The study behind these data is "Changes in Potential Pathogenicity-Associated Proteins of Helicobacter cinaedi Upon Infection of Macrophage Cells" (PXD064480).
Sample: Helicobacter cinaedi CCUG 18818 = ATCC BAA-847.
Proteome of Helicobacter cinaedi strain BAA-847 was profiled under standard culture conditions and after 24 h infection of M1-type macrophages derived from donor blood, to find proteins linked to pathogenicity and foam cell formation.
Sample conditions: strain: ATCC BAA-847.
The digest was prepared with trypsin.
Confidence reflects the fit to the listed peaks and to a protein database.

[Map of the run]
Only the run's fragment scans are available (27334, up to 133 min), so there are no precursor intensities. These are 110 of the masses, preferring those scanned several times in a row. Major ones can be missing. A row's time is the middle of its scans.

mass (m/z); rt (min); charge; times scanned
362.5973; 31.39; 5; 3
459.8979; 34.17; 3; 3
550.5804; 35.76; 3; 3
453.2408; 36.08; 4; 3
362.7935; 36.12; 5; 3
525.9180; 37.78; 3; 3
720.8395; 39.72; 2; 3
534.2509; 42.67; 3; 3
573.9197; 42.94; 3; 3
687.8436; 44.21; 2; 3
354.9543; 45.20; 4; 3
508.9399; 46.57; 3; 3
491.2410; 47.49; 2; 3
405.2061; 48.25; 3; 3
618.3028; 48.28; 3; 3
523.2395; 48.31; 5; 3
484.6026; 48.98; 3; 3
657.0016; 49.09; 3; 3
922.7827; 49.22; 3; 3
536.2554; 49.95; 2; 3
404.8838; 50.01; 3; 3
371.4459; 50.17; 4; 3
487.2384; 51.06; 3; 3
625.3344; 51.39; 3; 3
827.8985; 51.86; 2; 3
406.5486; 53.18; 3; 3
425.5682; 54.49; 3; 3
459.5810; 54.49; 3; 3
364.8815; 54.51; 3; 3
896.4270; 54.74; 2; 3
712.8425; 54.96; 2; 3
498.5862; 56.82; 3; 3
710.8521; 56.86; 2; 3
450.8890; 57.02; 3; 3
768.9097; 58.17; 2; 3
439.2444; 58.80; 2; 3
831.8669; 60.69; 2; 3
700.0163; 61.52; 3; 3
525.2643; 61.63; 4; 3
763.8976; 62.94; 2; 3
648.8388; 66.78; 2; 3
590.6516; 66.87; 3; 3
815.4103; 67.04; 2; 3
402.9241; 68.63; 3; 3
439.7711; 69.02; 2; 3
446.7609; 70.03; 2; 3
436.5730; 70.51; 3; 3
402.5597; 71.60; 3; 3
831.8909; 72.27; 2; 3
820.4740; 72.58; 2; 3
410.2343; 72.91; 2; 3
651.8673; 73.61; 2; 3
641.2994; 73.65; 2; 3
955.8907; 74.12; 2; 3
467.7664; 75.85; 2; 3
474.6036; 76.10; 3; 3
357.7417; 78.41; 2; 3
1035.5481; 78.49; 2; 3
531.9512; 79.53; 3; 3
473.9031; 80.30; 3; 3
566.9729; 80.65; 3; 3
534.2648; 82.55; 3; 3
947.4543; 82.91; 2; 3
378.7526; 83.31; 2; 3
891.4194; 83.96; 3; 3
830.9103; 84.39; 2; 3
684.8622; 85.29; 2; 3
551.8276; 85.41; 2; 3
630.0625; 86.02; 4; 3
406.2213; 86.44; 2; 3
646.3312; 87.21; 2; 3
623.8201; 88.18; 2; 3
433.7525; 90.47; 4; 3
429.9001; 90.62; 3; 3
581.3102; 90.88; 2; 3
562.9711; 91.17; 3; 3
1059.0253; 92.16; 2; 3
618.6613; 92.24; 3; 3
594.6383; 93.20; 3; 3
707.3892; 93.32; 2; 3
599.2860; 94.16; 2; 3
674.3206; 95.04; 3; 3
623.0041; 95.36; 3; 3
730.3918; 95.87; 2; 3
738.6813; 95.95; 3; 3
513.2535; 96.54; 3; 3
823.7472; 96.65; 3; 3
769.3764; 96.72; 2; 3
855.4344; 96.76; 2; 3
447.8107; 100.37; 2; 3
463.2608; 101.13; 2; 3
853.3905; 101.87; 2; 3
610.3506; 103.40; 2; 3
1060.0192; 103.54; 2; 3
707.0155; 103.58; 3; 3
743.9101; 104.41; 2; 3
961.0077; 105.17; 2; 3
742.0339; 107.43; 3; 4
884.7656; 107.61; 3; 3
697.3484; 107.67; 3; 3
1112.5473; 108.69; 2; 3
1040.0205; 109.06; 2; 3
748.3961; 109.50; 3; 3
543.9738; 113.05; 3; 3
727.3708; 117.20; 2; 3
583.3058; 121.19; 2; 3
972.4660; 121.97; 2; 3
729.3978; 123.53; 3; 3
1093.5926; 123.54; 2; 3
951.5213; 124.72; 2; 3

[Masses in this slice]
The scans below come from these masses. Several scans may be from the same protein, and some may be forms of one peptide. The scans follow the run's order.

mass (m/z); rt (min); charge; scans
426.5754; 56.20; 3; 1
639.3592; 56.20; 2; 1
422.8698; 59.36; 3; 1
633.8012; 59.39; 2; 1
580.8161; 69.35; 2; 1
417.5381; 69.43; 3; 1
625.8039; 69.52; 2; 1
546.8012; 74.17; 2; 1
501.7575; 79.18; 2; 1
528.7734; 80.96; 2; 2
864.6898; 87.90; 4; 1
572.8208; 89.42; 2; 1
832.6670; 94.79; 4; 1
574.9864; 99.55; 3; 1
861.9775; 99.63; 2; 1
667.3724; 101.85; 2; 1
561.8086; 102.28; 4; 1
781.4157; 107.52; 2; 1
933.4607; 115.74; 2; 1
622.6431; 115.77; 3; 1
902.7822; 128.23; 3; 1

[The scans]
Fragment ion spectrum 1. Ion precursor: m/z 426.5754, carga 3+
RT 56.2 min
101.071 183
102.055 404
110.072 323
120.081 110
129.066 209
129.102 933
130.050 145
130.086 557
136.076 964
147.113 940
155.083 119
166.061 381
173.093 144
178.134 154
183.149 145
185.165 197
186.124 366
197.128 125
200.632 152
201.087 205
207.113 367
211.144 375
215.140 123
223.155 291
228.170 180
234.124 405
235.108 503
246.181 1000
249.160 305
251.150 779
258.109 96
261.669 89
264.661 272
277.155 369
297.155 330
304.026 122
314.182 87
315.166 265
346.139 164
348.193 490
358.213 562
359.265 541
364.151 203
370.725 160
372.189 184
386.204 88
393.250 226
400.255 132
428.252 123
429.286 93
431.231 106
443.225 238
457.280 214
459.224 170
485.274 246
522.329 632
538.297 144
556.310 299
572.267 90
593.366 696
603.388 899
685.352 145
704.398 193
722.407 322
Putative peptide: GKEIGAEAYLVK (near certain, 99%)
Protein: CheW-like protein (HCBAA847_2082, A0AAI8QHZ8)
Peak annotations: 147.113: y1, 246.181: y2, 359.265: y3, 522.329: y4, 261.669: y4(2+), 593.366: y5, 722.407: y6, 186.124: b2, 315.166: b3, 428.252: b4, 485.274: b5, 556.310: b6, 685.352: b7, 129.102: y1-H2O, 130.086: y1-NH3, 228.170: y2-H2O, 704.398: y6-H2O, 297.155: b3-H2O, 538.297: b6-H2O, 400.255: a4, 457.280: a5, 258.109: internal-GAE, 346.139: internal-EAY-H2O, 348.193: internal-AYL, 364.151: internal-EAY, 102.055: Imm-E, 136.076: Imm-Y

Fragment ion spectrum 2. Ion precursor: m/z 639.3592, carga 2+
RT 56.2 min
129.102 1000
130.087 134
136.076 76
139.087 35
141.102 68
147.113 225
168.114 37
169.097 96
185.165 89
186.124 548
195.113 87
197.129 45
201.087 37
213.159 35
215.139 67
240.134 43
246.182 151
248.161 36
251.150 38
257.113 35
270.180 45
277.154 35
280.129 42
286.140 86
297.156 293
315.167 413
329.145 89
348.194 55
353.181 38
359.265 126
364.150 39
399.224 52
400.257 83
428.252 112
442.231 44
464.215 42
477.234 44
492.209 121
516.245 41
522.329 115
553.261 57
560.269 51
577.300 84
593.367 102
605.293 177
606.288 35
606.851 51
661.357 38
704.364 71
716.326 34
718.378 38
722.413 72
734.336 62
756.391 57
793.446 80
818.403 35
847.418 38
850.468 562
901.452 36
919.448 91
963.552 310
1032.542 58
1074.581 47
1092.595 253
Same neutral mass as scan 1, at another charge and at about the same time. Recurring here: scan 1's b3, b4, y1, y2, y3, y4, y5 and y6.
Putative peptide: GKEIGAEAYLVK (near certain, 99%)
Protein: CheW-like protein (HCBAA847_2082, A0AAI8QHZ8)
Peak annotations: 147.113: y1, 246.182: y2, 359.265: y3, 522.329: y4, 593.367: y5, 722.413: y6, 793.446: y7, 850.468: y8, 963.552: y9, 1092.595: y10, 186.124: b2, 315.167: b3, 428.252: b4, 756.391: b8, 919.448: b9, 1032.542: b10, 129.102: y1-H2O, 130.087: y1-NH3, 1074.581: y10-H2O, 168.114: b2-H2O, 169.097: b2-NH3, 297.156: b3-H2O, 400.257: a4, 185.165: internal-LV-CO, 201.087: internal-AE, 213.159: internal-LV, 277.154: internal-YL, 329.145: internal-GAEA, 348.194: internal-AYL, 364.150: internal-EAY, 477.234: internal-EAYL, 136.076: Imm-Y

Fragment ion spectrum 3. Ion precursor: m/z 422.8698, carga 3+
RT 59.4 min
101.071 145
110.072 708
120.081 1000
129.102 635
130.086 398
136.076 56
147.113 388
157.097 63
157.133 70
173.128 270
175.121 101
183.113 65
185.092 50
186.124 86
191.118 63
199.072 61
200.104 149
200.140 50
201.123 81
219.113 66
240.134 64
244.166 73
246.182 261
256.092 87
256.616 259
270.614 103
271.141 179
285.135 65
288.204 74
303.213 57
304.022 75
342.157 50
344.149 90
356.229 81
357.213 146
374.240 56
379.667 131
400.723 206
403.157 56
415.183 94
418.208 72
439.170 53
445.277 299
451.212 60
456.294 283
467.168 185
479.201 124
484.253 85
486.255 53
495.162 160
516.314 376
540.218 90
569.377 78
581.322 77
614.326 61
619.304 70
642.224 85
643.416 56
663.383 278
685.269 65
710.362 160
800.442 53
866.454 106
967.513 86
Putative peptide: M(ox)DGFHFAAQVK (near certain, 99%)
Protein: CheW-like protein (HCBAA847_2082, A0AAI8QHZ8)
Peak annotations: 147.113: y1, 246.182: y2, 374.240: y3, 445.277: y4, 516.314: y5, 663.383: y6, 800.442: y7, 400.723: y7(2+), 129.102: y1-H2O, 130.086: y1-NH3, 356.229: y3-H2O, 357.213: y3-NH3, 199.072: b2-CH4SO, 256.092: b3-CH4SO, 540.218: b5-CH4SO, 191.118: internal-FA-CO, 200.104: internal-AQ, 219.113: internal-FA, 271.141: internal-AAQ, 285.135: internal-FH, 342.157: internal-GFH, 418.208: internal-FAAQ, 101.071: Imm-Q, 110.072: Imm-H, 120.081: Imm-F

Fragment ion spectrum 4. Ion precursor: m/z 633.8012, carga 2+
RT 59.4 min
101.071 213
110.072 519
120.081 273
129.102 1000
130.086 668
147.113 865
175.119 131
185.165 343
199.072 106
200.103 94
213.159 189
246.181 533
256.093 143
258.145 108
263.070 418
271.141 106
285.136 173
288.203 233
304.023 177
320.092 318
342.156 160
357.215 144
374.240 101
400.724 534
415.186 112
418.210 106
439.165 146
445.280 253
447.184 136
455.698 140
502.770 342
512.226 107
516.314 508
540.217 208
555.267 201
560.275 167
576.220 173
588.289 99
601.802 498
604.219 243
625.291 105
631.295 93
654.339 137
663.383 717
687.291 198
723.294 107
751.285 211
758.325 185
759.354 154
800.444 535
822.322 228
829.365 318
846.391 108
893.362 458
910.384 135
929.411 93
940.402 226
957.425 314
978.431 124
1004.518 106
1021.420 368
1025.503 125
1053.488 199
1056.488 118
The same neutral mass as scan 3, in a different charge state and at about the same time. The peaks in common include that scan's y1, y2, y3, y4, y5, y6, y7 and y7(2+).
Putative peptide: M(ox)DGFHFAAQVK (near certain, 99%)
Protein: CheW-like protein (HCBAA847_2082, A0AAI8QHZ8)
Peak annotations: 147.113: y1, 246.181: y2, 374.240: y3, 445.280: y4, 516.314: y5, 663.383: y6, 800.444: y7, 400.724: y7(2+), 502.770: y9(2+), 263.070: b2, 320.092: b3, 604.219: b5, 751.285: b6, 822.322: b7, 893.362: b8, 447.184: b8(2+), 1021.420: b9, 129.102: y1-H2O, 130.086: y1-NH3, 357.215: y3-NH3, 199.072: b2-CH4SO, 256.093: b3-CH4SO, 540.217: b5-CH4SO, 687.291: b6-CH4SO, 758.325: b7-CH4SO, 829.365: b8-CH4SO, 957.425: b9-CH4SO, 1056.488: b10-CH4SO, 576.220: a5, 723.294: a6, 601.802: precursor-CH4SO(2+), 625.291: precursor-NH3(2+), 200.103: internal-AQ, 271.141: internal-AAQ, 285.136: internal-FH, 342.156: internal-GFH, 418.210: internal-FAAQ, 101.071: Imm-Q, 110.072: Imm-H, 120.081: Imm-F

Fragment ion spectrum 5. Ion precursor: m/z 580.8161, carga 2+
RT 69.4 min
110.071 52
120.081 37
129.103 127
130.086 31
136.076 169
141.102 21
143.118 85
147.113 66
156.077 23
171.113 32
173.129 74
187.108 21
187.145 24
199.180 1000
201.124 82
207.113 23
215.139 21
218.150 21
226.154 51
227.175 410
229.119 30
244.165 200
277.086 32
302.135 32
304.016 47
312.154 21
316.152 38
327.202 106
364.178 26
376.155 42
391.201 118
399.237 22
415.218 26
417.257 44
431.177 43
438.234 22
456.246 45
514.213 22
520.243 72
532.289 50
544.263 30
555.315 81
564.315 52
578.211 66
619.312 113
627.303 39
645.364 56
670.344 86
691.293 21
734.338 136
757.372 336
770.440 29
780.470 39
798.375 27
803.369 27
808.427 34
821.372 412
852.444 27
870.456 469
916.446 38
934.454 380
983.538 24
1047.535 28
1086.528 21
Putative peptide: LIISDVEM(ox)PK (near certain, 99%)
Protein: CheW-like protein (HCBAA847_2082, A0AAI8QHZ8)
Peak annotations: 147.113: y1, 244.165: y2, 391.201: y3, 520.243: y4, 619.312: y5, 734.338: y6, 821.372: y7, 934.454: y8, 1047.535: y9, 227.175: b2, 129.103: y1-H2O, 130.086: y1-NH3, 226.154: y2-H2O, 327.202: y3-CH4SO, 456.246: y4-CH4SO, 555.315: y5-CH4SO, 670.344: y6-CH4SO, 757.372: y7-CH4SO, 870.456: y8-CH4SO, 916.446: y8-H2O, 983.538: y9-CH4SO, 199.180: a2, 173.129: internal-IS-CO, 201.124: internal-IS, 229.119: internal-VE, 277.086: internal-EM(ox), 302.135: internal-SDV, 316.152: internal-ISD, 376.155: internal-VEM(ox), 415.218: internal-ISDV, 431.177: internal-SDVE

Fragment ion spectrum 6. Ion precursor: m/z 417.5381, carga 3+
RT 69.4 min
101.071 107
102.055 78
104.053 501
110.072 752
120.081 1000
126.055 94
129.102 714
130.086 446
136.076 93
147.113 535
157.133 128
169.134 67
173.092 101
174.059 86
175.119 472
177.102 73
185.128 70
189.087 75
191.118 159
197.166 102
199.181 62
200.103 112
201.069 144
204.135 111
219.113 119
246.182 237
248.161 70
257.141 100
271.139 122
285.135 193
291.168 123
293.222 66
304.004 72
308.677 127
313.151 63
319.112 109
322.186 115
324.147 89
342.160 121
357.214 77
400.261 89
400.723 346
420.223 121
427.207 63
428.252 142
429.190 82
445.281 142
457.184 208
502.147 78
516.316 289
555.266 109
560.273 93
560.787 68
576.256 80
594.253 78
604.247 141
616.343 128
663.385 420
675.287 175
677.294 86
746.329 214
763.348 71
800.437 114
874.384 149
Compared with scan 3, the neutral mass is about 16.00 Da lighter. Recurring here: scan 3's y1, y2, y4, y5, y6, y7 and y7(2+).
Putative peptide: MDGFHFAAQVK (near certain, 99%)
Protein: CheW-like protein (HCBAA847_2082, A0AAI8QHZ8)
Peak annotations: 147.113: y1, 246.182: y2, 445.281: y4, 516.316: y5, 663.385: y6, 800.437: y7, 400.723: y7(2+), 560.273: y10(2+), 129.102: y1-H2O, 130.086: y1-NH3, 357.214: y3-NH3, 428.252: y4-NH3, 191.118: internal-FA-CO, 200.103: internal-AQ, 219.113: internal-FA, 257.141: internal-FH-CO, 271.139: internal-AAQ, 285.135: internal-FH, 427.207: internal-HFAA, 457.184: internal-DGFH, 101.071: Imm-Q, 104.053: Imm-M, 110.072: Imm-H, 120.081: Imm-F

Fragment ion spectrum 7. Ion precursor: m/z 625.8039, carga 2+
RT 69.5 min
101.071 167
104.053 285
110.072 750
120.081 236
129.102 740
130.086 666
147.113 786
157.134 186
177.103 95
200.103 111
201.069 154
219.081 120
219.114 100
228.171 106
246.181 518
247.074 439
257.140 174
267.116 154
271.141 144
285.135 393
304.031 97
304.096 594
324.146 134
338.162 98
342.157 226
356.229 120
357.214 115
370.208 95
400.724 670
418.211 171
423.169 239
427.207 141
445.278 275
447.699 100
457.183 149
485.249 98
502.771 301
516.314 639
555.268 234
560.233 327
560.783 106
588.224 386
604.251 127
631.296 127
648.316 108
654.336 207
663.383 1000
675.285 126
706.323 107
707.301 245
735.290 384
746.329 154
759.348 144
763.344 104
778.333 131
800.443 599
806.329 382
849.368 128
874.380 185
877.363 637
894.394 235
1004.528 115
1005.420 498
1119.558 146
The same neutral mass as scan 6, in a different charge state and at about the same time. The peaks in common include scan 6's y1, y2, y4, y5, y6, y7 and y7(2+).
Putative peptide: MDGFHFAAQVK (near certain, 99%)
Protein: CheW-like protein (HCBAA847_2082, A0AAI8QHZ8)
Peak annotations: 147.113: y1, 246.181: y2, 445.278: y4, 516.314: y5, 663.383: y6, 800.443: y7, 400.724: y7(2+), 1004.528: y9, 502.771: y9(2+), 1119.558: y10, 247.074: b2, 304.096: b3, 588.224: b5, 735.290: b6, 806.329: b7, 877.363: b8, 1005.420: b9, 129.102: y1-H2O, 130.086: y1-NH3, 228.171: y2-H2O, 356.229: y3-H2O, 357.214: y3-NH3, 219.081: a2, 560.233: a5, 707.301: a6, 778.333: a7, 849.368: a8, 200.103: internal-AQ, 219.114: internal-FA, 257.140: internal-FH-CO, 271.141: internal-AAQ, 285.135: internal-FH, 342.157: internal-GFH, 370.208: internal-AAQV, 418.211: internal-FAAQ, 427.207: internal-HFAA, 457.183: internal-DGFH, 101.071: Imm-Q, 104.053: Imm-M, 110.072: Imm-H, 120.081: Imm-F

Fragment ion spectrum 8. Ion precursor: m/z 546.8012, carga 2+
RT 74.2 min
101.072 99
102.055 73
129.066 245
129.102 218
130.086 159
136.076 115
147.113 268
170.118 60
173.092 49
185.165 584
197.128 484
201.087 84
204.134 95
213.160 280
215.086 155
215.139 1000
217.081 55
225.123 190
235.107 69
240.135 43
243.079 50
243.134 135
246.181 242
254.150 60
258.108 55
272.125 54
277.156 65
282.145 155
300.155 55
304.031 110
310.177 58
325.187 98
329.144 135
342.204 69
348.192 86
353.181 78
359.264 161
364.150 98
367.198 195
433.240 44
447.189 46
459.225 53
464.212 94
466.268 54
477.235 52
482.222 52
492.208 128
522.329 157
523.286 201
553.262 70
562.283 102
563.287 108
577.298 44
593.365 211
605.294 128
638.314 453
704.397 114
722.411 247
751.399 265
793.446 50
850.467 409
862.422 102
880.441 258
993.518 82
Compared with scan 2, this peptide measures about 185.12 Da lighter. Shared peaks include that scan's y1, y2, y3, y4, y5, y6, y7 and y8. Shifted by that mass: that scan's b4 to 243.134 (b2 here).
Putative peptide: EIGAEAYLVK (near certain, 99%)
Protein: CheW-like protein (HCBAA847_2082, A0AAI8QHZ8)
Peak annotations: 147.113: y1, 246.181: y2, 359.264: y3, 522.329: y4, 593.365: y5, 722.411: y6, 793.446: y7, 850.467: y8, 243.134: b2, 300.155: b3, 129.102: y1-H2O, 130.086: y1-NH3, 704.397: y6-H2O, 225.123: b2-H2O, 282.145: b3-H2O, 353.181: b4-H2O, 482.222: b5-H2O, 553.262: b6-H2O, 102.055: a1, 215.139: a2, 101.072: internal-GA-CO, 129.066: internal-GA, 173.092: internal-AE-CO, 185.165: internal-LV-CO, 201.087: internal-AE, 213.160: internal-LV, 235.107: internal-AY, 258.108: internal-GAE, 272.125: internal-AEA, 277.156: internal-YL, 329.144: internal-GAEA, 348.192: internal-AYL, 364.150: internal-EAY, 477.235: internal-EAYL, 136.076: Imm-Y

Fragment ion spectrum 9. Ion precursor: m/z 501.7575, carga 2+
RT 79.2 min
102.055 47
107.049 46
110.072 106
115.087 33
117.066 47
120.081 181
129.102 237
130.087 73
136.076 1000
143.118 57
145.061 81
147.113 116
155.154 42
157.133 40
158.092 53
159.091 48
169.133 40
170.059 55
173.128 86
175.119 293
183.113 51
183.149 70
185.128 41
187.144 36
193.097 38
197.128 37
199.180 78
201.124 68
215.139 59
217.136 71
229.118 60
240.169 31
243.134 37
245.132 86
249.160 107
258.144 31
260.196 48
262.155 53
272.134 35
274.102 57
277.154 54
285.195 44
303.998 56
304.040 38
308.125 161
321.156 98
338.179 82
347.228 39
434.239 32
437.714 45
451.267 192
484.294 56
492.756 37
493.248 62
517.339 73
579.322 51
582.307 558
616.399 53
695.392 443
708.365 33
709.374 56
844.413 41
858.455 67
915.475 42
Putative peptide: SGYLMIYR (near certain, 99%)
Protein: Methyl-accepting transducer domain-containing protein (HCBAA847_0956, A0AAI8MMU7)
Peak annotations: 175.119: y1, 338.179: y2, 451.267: y3, 582.307: y4, 695.392: y5, 858.455: y6, 915.475: y7, 145.061: b2, 308.125: b3, 158.092: y1-NH3, 321.156: y2-NH3, 434.239: y3-NH3, 117.066: a2, 492.756: precursor-H2O(2+), 493.248: precursor-NH3(2+), 217.136: internal-LM-CO, 245.132: internal-LM, 249.160: internal-YL-CO, 277.154: internal-YL, 136.076: Imm-Y

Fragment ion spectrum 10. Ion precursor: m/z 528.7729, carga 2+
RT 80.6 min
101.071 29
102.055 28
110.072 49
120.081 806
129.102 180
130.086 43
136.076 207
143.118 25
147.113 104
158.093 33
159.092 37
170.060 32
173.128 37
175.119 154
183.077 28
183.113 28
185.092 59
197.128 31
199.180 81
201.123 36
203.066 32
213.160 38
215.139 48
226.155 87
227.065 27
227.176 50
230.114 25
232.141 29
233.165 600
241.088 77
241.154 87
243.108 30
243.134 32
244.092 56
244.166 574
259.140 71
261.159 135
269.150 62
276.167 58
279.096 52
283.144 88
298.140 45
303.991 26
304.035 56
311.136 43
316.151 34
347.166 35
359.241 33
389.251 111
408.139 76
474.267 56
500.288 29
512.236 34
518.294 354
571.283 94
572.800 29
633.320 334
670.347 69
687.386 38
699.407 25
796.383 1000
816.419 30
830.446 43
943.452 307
Putative peptide: LFYDEITR (near certain, 99%)
Protein: CheW-like protein (HCBAA847_2082, A0AAI8QHZ8)
Peak annotations: 175.119: y1, 276.167: y2, 389.251: y3, 518.294: y4, 633.320: y5, 796.383: y6, 943.452: y7, 261.159: b2, 158.093: y1-NH3, 259.140: y2-NH3, 500.288: y4-H2O, 233.165: a2, 197.128: internal-IT-H2O, 215.139: internal-IT, 243.134: internal-EI, 279.096: internal-YD, 408.139: internal-YDE, 102.055: Imm-E, 120.081: Imm-F, 136.076: Imm-Y

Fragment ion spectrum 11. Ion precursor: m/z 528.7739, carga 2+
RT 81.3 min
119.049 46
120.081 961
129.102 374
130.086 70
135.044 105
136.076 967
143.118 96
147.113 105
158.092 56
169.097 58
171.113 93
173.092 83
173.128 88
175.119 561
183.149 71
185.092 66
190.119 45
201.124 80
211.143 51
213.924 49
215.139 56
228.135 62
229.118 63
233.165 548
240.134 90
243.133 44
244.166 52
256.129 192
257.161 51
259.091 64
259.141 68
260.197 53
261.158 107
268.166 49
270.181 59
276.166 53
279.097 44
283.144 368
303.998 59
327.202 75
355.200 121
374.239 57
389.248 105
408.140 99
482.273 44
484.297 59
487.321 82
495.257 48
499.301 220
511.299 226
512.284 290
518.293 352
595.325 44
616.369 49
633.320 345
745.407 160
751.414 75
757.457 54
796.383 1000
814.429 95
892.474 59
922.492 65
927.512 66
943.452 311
Same precursor as scan 10. Shared peaks include scan 10's b2, y1, y2, y3, y4, y5, y6 and y7.
Putative peptide: LFYDEITR (near certain, 99%)
Protein: CheW-like protein (HCBAA847_2082, A0AAI8QHZ8)
Peak annotations: 175.119: y1, 276.166: y2, 389.248: y3, 518.293: y4, 633.320: y5, 796.383: y6, 943.452: y7, 261.158: b2, 158.092: y1-NH3, 259.141: y2-NH3, 233.165: a2, 215.139: internal-IT, 243.133: internal-EI, 279.097: internal-YD, 408.140: internal-YDE, 120.081: Imm-F, 136.076: Imm-Y

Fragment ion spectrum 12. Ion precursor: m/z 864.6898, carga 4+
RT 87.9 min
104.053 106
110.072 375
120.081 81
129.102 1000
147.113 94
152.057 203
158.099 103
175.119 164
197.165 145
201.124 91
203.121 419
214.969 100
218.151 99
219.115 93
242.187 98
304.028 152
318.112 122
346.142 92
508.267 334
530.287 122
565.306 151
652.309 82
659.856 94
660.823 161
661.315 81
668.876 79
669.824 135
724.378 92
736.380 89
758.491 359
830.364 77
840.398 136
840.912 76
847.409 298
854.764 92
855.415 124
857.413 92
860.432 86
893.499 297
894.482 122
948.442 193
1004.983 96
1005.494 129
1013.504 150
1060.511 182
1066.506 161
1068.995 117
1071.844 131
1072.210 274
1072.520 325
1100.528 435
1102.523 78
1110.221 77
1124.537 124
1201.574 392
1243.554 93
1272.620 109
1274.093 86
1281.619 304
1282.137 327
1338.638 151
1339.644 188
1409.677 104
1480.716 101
Putative peptide: KIAEVNTHPSLQQITDAQAAHTSGVYEYINR selected as M+1 (very likely, 90%); KIAEVNTHPSLQQ(deam)ITDAQAAHTSGVYEYINR (long shot, 5%)
The 1 Da shift has two readings: isotope or deamidation.
Protein: Methyl-accepting transducer domain-containing protein (HCBAA847_0956, A0AAI8MMU7)
Peak annotations under the best match: 175.119: y1, 565.306: y4, 857.413: y6, 1013.504: y8, 1100.528: y9, 1201.574: y10, 1338.638: y11, 669.824: y11(2+), 1409.677: y12, 1480.716: y13, 840.398: y15(2+), 948.442: y17(2+), 1004.983: y18(2+), 1281.619: y23(2+), 854.764: y23(3+), 1071.844: y29(3+), 242.187: b2, 893.499: b8, 659.856: b12(2+), 660.823: y11-H2O(2+), 661.315: y11-NH3(2+), 1060.511: y19-NH3(2+), 1124.537: y20-NH3(2+), 1272.620: y23-H2O(2+), 530.287: b10-H2O(2+), 201.124: internal-SL, 110.072: Imm-H, 1339.644: y11 M+1

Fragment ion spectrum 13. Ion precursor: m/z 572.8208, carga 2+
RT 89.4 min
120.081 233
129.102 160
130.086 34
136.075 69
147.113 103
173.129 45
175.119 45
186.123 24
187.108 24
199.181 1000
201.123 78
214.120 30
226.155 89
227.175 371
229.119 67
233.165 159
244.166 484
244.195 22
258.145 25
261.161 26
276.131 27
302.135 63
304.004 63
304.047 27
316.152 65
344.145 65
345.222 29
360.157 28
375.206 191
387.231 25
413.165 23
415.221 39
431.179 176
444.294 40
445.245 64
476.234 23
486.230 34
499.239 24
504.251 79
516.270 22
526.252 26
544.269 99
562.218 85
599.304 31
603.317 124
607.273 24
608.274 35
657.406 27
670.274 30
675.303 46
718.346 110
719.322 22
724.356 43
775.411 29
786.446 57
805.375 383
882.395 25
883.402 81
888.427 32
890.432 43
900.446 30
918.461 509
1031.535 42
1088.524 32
Relative to scan 5, this peptide measures about 15.99 Da lighter. Recurring here: scan 5's b2, y1 and y2. Shifted by that mass: scan 5's y3 to 375.206, y4 to 504.251, y5 to 603.317, y6 to 718.346, y7 to 805.375.
Putative peptide: LIISDVEMPK (near certain, 99%)
Protein: CheW-like protein (HCBAA847_2082, A0AAI8QHZ8)
Peak annotations: 147.113: y1, 244.166: y2, 375.206: y3, 504.251: y4, 603.317: y5, 718.346: y6, 805.375: y7, 918.461: y8, 1031.535: y9, 227.175: b2, 129.102: y1-H2O, 130.086: y1-NH3, 226.155: y2-H2O, 900.446: y8-H2O, 199.181: a2, 173.129: internal-IS-CO, 201.123: internal-IS, 229.119: internal-VE, 302.135: internal-SDV, 316.152: internal-ISD, 344.145: internal-DVE, 360.157: internal-VEM, 415.221: internal-ISDV, 431.179: internal-SDVE
Probably mixed in: QDTLDDLKENVVLGR, 3+, precursor 572.31. Ions: 175.119: y1, 345.222: y3, 444.294: y4, 657.406: y6, 786.446: y7

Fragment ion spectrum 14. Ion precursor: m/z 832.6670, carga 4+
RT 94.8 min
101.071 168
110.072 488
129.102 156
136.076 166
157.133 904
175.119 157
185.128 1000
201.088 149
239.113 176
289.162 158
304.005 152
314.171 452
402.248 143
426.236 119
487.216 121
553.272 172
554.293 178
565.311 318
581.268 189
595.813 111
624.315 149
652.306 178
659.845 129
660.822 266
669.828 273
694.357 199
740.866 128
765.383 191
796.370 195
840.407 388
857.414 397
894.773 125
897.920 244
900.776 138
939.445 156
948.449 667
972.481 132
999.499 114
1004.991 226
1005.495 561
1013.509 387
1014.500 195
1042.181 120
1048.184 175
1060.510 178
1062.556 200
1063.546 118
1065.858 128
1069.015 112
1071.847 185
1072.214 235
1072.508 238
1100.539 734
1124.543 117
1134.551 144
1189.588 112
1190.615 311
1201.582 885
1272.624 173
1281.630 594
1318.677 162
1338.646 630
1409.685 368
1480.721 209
Putative peptide: IAEVNTHPSLQQITDAQAAHTSGVYEYINR selected as M+1 (near certain, 99%)
Protein: Methyl-accepting transducer domain-containing protein (HCBAA847_0956, A0AAI8MMU7)
Peak annotations: 175.119: y1, 289.162: y2, 402.248: y3, 565.311: y4, 694.357: y5, 857.414: y6, 1013.509: y8, 1100.539: y9, 1201.582: y10, 1338.646: y11, 669.828: y11(2+), 1409.685: y12, 1480.721: y13, 740.866: y13(2+), 840.407: y15(2+), 897.920: y16(2+), 948.449: y17(2+), 1004.991: y18(2+), 1069.015: y19(2+), 1189.588: y21(2+), 1281.630: y23(2+), 1048.184: y28(3+), 1071.847: y29(3+), 185.128: b2, 314.171: b3, 765.383: b7, 1062.556: b10, 1190.615: b11, 595.813: b11(2+), 1318.677: b12, 659.845: b12(2+), 1063.546: b20(2+), 939.445: y7-NH3, 660.822: y11-H2O(2+), 796.370: y14-NH3(2+), 1060.510: y19-NH3(2+), 1124.543: y20-NH3(2+), 1272.624: y23-H2O(2+), 157.133: a2, 201.088: internal-AE, 239.113: internal-TH, 426.236: internal-PSLQ, 554.293: internal-PSLQQ, 101.071: Imm-Q, 110.072: Imm-H, 136.076: Imm-Y, 1005.495: y18(2+) M+1

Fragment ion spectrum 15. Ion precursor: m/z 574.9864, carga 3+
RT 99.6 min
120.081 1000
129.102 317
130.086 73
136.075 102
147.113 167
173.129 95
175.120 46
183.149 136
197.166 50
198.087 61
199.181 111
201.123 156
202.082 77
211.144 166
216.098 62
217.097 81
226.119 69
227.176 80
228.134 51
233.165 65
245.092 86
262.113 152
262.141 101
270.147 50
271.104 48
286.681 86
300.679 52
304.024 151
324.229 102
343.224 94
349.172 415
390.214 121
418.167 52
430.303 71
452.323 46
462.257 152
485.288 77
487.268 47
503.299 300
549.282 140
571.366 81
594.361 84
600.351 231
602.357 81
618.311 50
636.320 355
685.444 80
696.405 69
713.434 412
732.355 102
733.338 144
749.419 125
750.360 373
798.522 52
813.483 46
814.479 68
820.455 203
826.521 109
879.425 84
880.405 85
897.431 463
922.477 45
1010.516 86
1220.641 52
Putative peptide: FNKIPLIFNSSISDK (near certain, 99%)
Protein: CheW-like protein (HCBAA847_2082, A0AAI8QHZ8)
Peak annotations: 147.113: y1, 262.141: y2, 349.172: y3, 462.257: y4, 636.320: y6, 750.360: y7, 897.431: y8, 1010.516: y9, 390.214: b3, 503.299: b4, 600.351: b5, 300.679: b5(2+), 713.434: b6, 826.521: b7, 129.102: y1-H2O, 130.086: y1-NH3, 618.311: y6-H2O, 732.355: y7-H2O, 733.338: y7-NH3, 879.425: y8-H2O, 880.405: y8-NH3, 245.092: b2-NH3, 485.288: b4-H2O, 696.405: b6-NH3, 685.444: a6, 798.522: a7, 173.129: internal-SI-CO, 183.149: internal-IP-CO, 199.181: internal-LI-CO, 201.123: internal-SI, 202.082: internal-NS, 211.144: internal-IP, 227.176: internal-LI, 324.229: internal-IPL, 452.323: internal-KIPL, 120.081: Imm-F
Probably mixed in: GASLAFGDIGIK, 2+, precursor 574.82. Ions: 216.098: b3, 430.303: y4, 749.419: y7, 820.455: y8

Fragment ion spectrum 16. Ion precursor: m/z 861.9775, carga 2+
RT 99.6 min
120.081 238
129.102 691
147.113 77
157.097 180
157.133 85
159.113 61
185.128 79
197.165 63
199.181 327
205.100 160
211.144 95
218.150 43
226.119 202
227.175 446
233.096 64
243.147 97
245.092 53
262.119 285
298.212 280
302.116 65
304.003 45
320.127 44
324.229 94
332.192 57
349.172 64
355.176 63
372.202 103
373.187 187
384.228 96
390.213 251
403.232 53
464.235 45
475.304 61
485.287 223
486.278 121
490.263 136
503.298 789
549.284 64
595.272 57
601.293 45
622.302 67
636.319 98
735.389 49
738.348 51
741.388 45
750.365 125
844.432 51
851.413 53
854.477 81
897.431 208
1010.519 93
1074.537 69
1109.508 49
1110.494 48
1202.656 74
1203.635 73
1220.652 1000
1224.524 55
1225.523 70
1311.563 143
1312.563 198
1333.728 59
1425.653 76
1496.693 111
Same neutral mass as scan 15, in a different charge state and at about the same time. Shared peaks include that scan's b3, b4, y1, y3, y6, y7, y8 and y9.
Putative peptide: FNKIPLIFNSSISDK (near certain, 99%)
Protein: CheW-like protein (HCBAA847_2082, A0AAI8QHZ8)
Peak annotations: 147.113: y1, 349.172: y3, 549.284: y5, 636.319: y6, 750.365: y7, 897.431: y8, 1010.519: y9, 1220.652: y11, 1333.728: y12, 262.119: b2, 390.213: b3, 503.298: b4, 129.102: y1-H2O, 1203.635: y11-NH3, 245.092: b2-NH3, 372.202: b3-H2O, 373.187: b3-NH3, 485.287: b4-H2O, 475.304: a4, 211.144: internal-IP, 243.147: internal-NK, 324.229: internal-IPL, 120.081: Imm-F
Probably mixed in: ILALSDEEDLMSANAK, 2+, precursor 860.43. Ions: 218.150: y2, 227.175: b2, 298.212: b3, 332.192: y3, 403.232: y4, 490.263: y5

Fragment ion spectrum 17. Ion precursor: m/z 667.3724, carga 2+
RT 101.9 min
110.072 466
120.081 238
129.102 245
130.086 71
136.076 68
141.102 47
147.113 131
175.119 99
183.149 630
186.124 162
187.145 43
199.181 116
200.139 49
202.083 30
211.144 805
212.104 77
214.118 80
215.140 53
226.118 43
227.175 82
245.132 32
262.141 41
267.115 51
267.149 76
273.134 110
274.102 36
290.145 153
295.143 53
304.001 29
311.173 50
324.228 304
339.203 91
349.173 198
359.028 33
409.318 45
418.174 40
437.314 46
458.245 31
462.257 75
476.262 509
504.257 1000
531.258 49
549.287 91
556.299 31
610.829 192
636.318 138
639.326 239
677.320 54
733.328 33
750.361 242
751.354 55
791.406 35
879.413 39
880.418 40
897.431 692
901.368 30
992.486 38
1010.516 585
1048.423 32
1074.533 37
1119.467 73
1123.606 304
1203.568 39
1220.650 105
Against scan 15, this peptide measures about 389.21 Da lighter. Shared peaks include scan 15's y1, y2, y3, y4, y6, y7, y8 and y9. Shifted by that mass: scan 15's b5 to 211.144 (b2 here), b6 to 324.228 (b3 here), b7 to 437.314 (b4 here).
Putative peptide: IPLIFNSSISDK (near certain, 99%)
Protein: CheW-like protein (HCBAA847_2082, A0AAI8QHZ8)
Peak annotations: 147.113: y1, 262.141: y2, 349.173: y3, 462.257: y4, 549.287: y5, 636.318: y6, 750.361: y7, 897.431: y8, 1010.516: y9, 1123.606: y10, 1220.650: y11, 610.829: y11(2+), 211.144: b2, 324.228: b3, 437.314: b4, 129.102: y1-H2O, 130.086: y1-NH3, 733.328: y7-NH3, 879.413: y8-H2O, 183.149: a2, 409.318: a4, 199.181: internal-LI-CO, 202.083: internal-NS, 227.175: internal-LI, 120.081: Imm-F, 880.418: y8-H2O M+1

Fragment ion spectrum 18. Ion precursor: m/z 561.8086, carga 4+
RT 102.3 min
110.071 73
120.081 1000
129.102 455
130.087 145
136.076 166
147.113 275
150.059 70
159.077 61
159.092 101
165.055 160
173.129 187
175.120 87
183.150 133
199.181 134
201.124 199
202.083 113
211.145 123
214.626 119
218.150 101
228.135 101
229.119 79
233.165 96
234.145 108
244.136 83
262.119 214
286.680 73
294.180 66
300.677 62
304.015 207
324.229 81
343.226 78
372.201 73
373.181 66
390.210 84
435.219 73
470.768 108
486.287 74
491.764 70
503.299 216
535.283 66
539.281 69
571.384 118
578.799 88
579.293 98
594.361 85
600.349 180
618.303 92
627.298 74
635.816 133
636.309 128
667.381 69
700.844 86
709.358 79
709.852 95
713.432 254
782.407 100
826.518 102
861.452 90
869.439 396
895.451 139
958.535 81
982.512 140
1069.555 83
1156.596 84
Putative peptide: FNKIPLIFNSSISDKFSASK selected as M+1 (near certain, 99%)
Protein: CheW-like protein (HCBAA847_2082, A0AAI8QHZ8)
Peak annotations: 147.113: y1, 234.145: y2, 539.281: y5, 667.381: y6, 782.407: y7, 869.439: y8, 435.219: y8(2+), 982.512: y9, 491.764: y9(2+), 1069.555: y10, 535.283: y10(2+), 1156.596: y11, 578.799: y11(2+), 635.816: y12(2+), 709.358: y13(2+), 262.119: b2, 390.210: b3, 503.299: b4, 600.349: b5, 300.677: b5(2+), 713.432: b6, 826.518: b7, 129.102: y1-H2O, 130.087: y1-NH3, 627.298: y12-NH3(2+), 700.844: y13-NH3(2+), 372.201: b3-H2O, 373.181: b3-NH3, 159.077: internal-SA, 173.129: internal-SI-CO, 183.150: internal-IP-CO, 201.124: internal-SI, 202.083: internal-NS, 211.145: internal-IP, 324.229: internal-IPL, 120.081: Imm-F

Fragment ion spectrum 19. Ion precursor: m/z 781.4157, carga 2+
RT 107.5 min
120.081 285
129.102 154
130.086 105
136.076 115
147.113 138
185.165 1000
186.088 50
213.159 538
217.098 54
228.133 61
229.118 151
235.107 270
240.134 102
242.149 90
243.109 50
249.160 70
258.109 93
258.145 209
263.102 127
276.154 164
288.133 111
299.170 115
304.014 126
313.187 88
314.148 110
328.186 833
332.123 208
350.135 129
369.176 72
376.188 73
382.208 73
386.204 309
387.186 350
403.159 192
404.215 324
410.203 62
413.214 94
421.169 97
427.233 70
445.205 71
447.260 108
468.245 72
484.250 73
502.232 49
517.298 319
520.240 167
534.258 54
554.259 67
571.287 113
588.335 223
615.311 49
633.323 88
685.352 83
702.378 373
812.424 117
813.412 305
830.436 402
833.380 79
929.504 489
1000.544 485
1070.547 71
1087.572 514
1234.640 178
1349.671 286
Putative peptide: VLDFSAVQNAIQEK (near certain, 99%)
Protein: Methyl-accepting transducer domain-containing protein (HCBAA847_0956, A0AAI8MMU7)
Peak annotations: 147.113: y1, 276.154: y2, 404.215: y3, 517.298: y4, 588.335: y5, 702.378: y6, 830.436: y7, 929.504: y8, 1000.544: y9, 1087.572: y10, 1234.640: y11, 1349.671: y12, 213.159: b2, 328.186: b3, 633.323: b6, 129.102: y1-H2O, 130.086: y1-NH3, 258.145: y2-H2O, 386.204: y3-H2O, 387.186: y3-NH3, 685.352: y6-NH3, 812.424: y7-H2O, 813.412: y7-NH3, 1070.547: y10-NH3, 615.311: b6-H2O, 185.165: a2, 186.088: internal-NA, 217.098: internal-FS-H2O, 228.133: internal-VQ, 229.118: internal-LD, 235.107: internal-FS, 242.149: internal-IQ, 243.109: internal-QN, 258.109: internal-QE, 263.102: internal-DF, 299.170: internal-AVQ, 313.187: internal-AIQ, 314.148: internal-QNA, 332.123: internal-DFS-H2O, 350.135: internal-DFS, 376.188: internal-LDF, 413.214: internal-AVQN, 421.169: internal-DFSA, 120.081: Imm-F

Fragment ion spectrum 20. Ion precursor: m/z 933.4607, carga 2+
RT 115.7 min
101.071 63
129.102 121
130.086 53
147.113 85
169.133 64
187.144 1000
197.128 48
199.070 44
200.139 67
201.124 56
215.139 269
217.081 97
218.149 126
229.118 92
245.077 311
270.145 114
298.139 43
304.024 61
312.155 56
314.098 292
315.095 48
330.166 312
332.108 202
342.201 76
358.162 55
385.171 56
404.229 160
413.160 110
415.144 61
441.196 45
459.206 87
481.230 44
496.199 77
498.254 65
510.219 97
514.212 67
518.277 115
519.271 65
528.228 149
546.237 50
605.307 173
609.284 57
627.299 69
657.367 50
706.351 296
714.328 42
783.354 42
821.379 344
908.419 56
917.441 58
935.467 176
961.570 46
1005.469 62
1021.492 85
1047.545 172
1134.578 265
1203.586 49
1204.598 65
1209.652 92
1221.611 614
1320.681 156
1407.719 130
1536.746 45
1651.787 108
Putative peptide: TIDESVSSLLDTSNWAK (near certain, 99%)
Protein: Methyl-accepting transducer domain-containing protein (HCBAA847_0956, A0AAI8MMU7)
Peak annotations: 147.113: y1, 218.149: y2, 404.229: y3, 518.277: y4, 605.307: y5, 706.351: y6, 821.379: y7, 1047.545: y9, 1134.578: y10, 1221.611: y11, 1320.681: y12, 1407.719: y13, 1536.746: y14, 1651.787: y15, 215.139: b2, 330.166: b3, 459.206: b4, 546.237: b5, 129.102: y1-H2O, 130.086: y1-NH3, 200.139: y2-H2O, 201.124: y2-NH3, 917.441: y8-NH3, 1203.586: y11-H2O, 1204.598: y11-NH3, 197.128: b2-H2O, 312.155: b3-H2O, 441.196: b4-H2O, 528.228: b5-H2O, 627.299: b6-H2O, 714.328: b7-H2O, 187.144: a2, 199.070: internal-ES-H2O, 217.081: internal-ES, 229.118: internal-ID, 245.077: internal-DE, 314.098: internal-DES-H2O, 332.108: internal-DES, 342.201: internal-LLD, 358.162: internal-IDE

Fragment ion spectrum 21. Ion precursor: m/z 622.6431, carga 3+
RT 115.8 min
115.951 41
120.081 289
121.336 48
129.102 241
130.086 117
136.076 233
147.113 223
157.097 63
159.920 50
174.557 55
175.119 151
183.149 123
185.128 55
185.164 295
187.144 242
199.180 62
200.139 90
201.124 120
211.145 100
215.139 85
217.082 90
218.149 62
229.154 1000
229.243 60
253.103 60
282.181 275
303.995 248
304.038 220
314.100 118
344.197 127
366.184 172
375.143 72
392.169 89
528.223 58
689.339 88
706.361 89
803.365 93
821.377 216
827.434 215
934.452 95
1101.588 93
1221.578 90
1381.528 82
The same neutral mass as scan 20, at another charge and at about the same time. Recurring here: that scan's b2, y1, y2, y6 and y7.
Putative peptide: TIDESVSSLLDTSNWAK (very likely, 90%)
Protein: Methyl-accepting transducer domain-containing protein (HCBAA847_0956, A0AAI8MMU7)
Peak annotations: 147.113: y1, 218.149: y2, 706.361: y6, 821.377: y7, 934.452: y8, 215.139: b2, 129.102: y1-H2O, 130.086: y1-NH3, 200.139: y2-H2O, 201.124: y2-NH3, 803.365: y7-H2O, 528.223: b5-H2O, 187.144: a2

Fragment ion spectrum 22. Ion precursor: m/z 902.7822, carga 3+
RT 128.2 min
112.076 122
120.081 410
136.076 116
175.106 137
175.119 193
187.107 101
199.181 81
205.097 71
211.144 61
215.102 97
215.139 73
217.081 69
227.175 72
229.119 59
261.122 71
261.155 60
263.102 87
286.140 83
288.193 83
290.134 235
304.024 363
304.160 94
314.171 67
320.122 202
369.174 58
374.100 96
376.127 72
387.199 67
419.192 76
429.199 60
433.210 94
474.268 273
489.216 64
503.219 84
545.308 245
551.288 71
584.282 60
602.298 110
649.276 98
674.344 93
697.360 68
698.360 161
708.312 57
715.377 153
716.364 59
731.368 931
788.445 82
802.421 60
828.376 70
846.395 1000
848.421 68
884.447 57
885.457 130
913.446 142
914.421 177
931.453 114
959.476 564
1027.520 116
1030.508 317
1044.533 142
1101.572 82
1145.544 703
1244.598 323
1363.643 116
Putative peptide: LLC(cam)NTLSEIGFDVVDAIDGEAGLER (near certain, 99%)
Protein: CheW-like protein (HCBAA847_2082, A0AAI8QHZ8)
Peak annotations: 175.119: y1, 304.160: y2, 474.268: y4, 545.308: y5, 674.344: y6, 731.368: y7, 846.395: y8, 959.476: y9, 1030.508: y10, 1145.544: y11, 1244.598: y12, 227.175: b2, 387.199: b3, 602.298: b5, 715.377: b6, 802.421: b7, 931.453: b8, 1044.533: b9, 1101.572: b10, 1363.643: b12, 828.376: y8-H2O, 584.282: b5-H2O, 697.360: b6-H2O, 698.360: b6-NH3, 913.446: b8-H2O, 914.421: b8-NH3, 1027.520: b9-NH3, 199.181: a2, 187.107: internal-DV-CO, 205.097: internal-GF, 215.102: internal-DV, 215.139: internal-TL, 217.081: internal-SE, 229.119: internal-ID, 263.102: internal-FD, 286.140: internal-VDA, 314.171: internal-DVV, 320.122: internal-GFD, 376.127: internal-C(cam)NT, 419.192: internal-GFDV, 429.199: internal-DVVD, 433.210: internal-IGFD, 120.081: Imm-F

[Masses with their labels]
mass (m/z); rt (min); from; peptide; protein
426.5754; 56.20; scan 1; GKEIGAEAYLVK; CheW-like protein (A0AAI8QHZ8)
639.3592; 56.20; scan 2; GKEIGAEAYLVK; CheW-like protein (A0AAI8QHZ8)
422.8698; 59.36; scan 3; M(ox)DGFHFAAQVK; CheW-like protein (A0AAI8QHZ8)
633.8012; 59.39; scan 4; M(ox)DGFHFAAQVK; CheW-like protein (A0AAI8QHZ8)
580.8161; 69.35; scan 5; LIISDVEM(ox)PK; CheW-like protein (A0AAI8QHZ8)
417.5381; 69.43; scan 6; MDGFHFAAQVK; CheW-like protein (A0AAI8QHZ8)
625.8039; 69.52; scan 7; MDGFHFAAQVK; CheW-like protein (A0AAI8QHZ8)
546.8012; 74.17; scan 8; EIGAEAYLVK; CheW-like protein (A0AAI8QHZ8)
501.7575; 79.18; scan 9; SGYLMIYR; Methyl-accepting transducer domain-containing protein (A0AAI8MMU7)
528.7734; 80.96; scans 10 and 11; LFYDEITR; CheW-like protein (A0AAI8QHZ8)
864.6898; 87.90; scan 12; KIAEVNTHPSLQQITDAQAAHTSGVYEYINR selected as M+1; Methyl-accepting transducer domain-containing protein (A0AAI8MMU7)
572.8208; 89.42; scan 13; LIISDVEMPK; CheW-like protein (A0AAI8QHZ8)
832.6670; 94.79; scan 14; IAEVNTHPSLQQITDAQAAHTSGVYEYINR selected as M+1; Methyl-accepting transducer domain-containing protein (A0AAI8MMU7)
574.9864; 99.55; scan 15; FNKIPLIFNSSISDK; CheW-like protein (A0AAI8QHZ8)
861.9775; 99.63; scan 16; FNKIPLIFNSSISDK; CheW-like protein (A0AAI8QHZ8)
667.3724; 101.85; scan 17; IPLIFNSSISDK; CheW-like protein (A0AAI8QHZ8)
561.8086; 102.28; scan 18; FNKIPLIFNSSISDKFSASK selected as M+1; CheW-like protein (A0AAI8QHZ8)
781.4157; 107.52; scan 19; VLDFSAVQNAIQEK; Methyl-accepting transducer domain-containing protein (A0AAI8MMU7)
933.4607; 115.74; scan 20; TIDESVSSLLDTSNWAK; Methyl-accepting transducer domain-containing protein (A0AAI8MMU7)
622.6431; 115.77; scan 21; TIDESVSSLLDTSNWAK; Methyl-accepting transducer domain-containing protein (A0AAI8MMU7)
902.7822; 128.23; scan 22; LLC(cam)NTLSEIGFDVVDAIDGEAGLER; CheW-like protein (A0AAI8QHZ8)

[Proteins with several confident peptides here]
- Scans 1, 2, 3, 4, 5, 6, 7, 8, 10, 11, 13, 15, 16, 17, 18 and 22: 9 peptides of CheW-like protein (HCBAA847_2082, A0AAI8QHZ8). These scans cover residues 203-227, 245-265, 270-301 and 306-313 of its 317 residues.
- Scans 9, 12, 14, 19, 20 and 21: 5 peptides of Methyl-accepting transducer domain-containing protein (HCBAA847_0956, A0AAI8MMU7). These scans cover residues 92-108, 134-141, 160-173 and 257-287 of its 701 residues.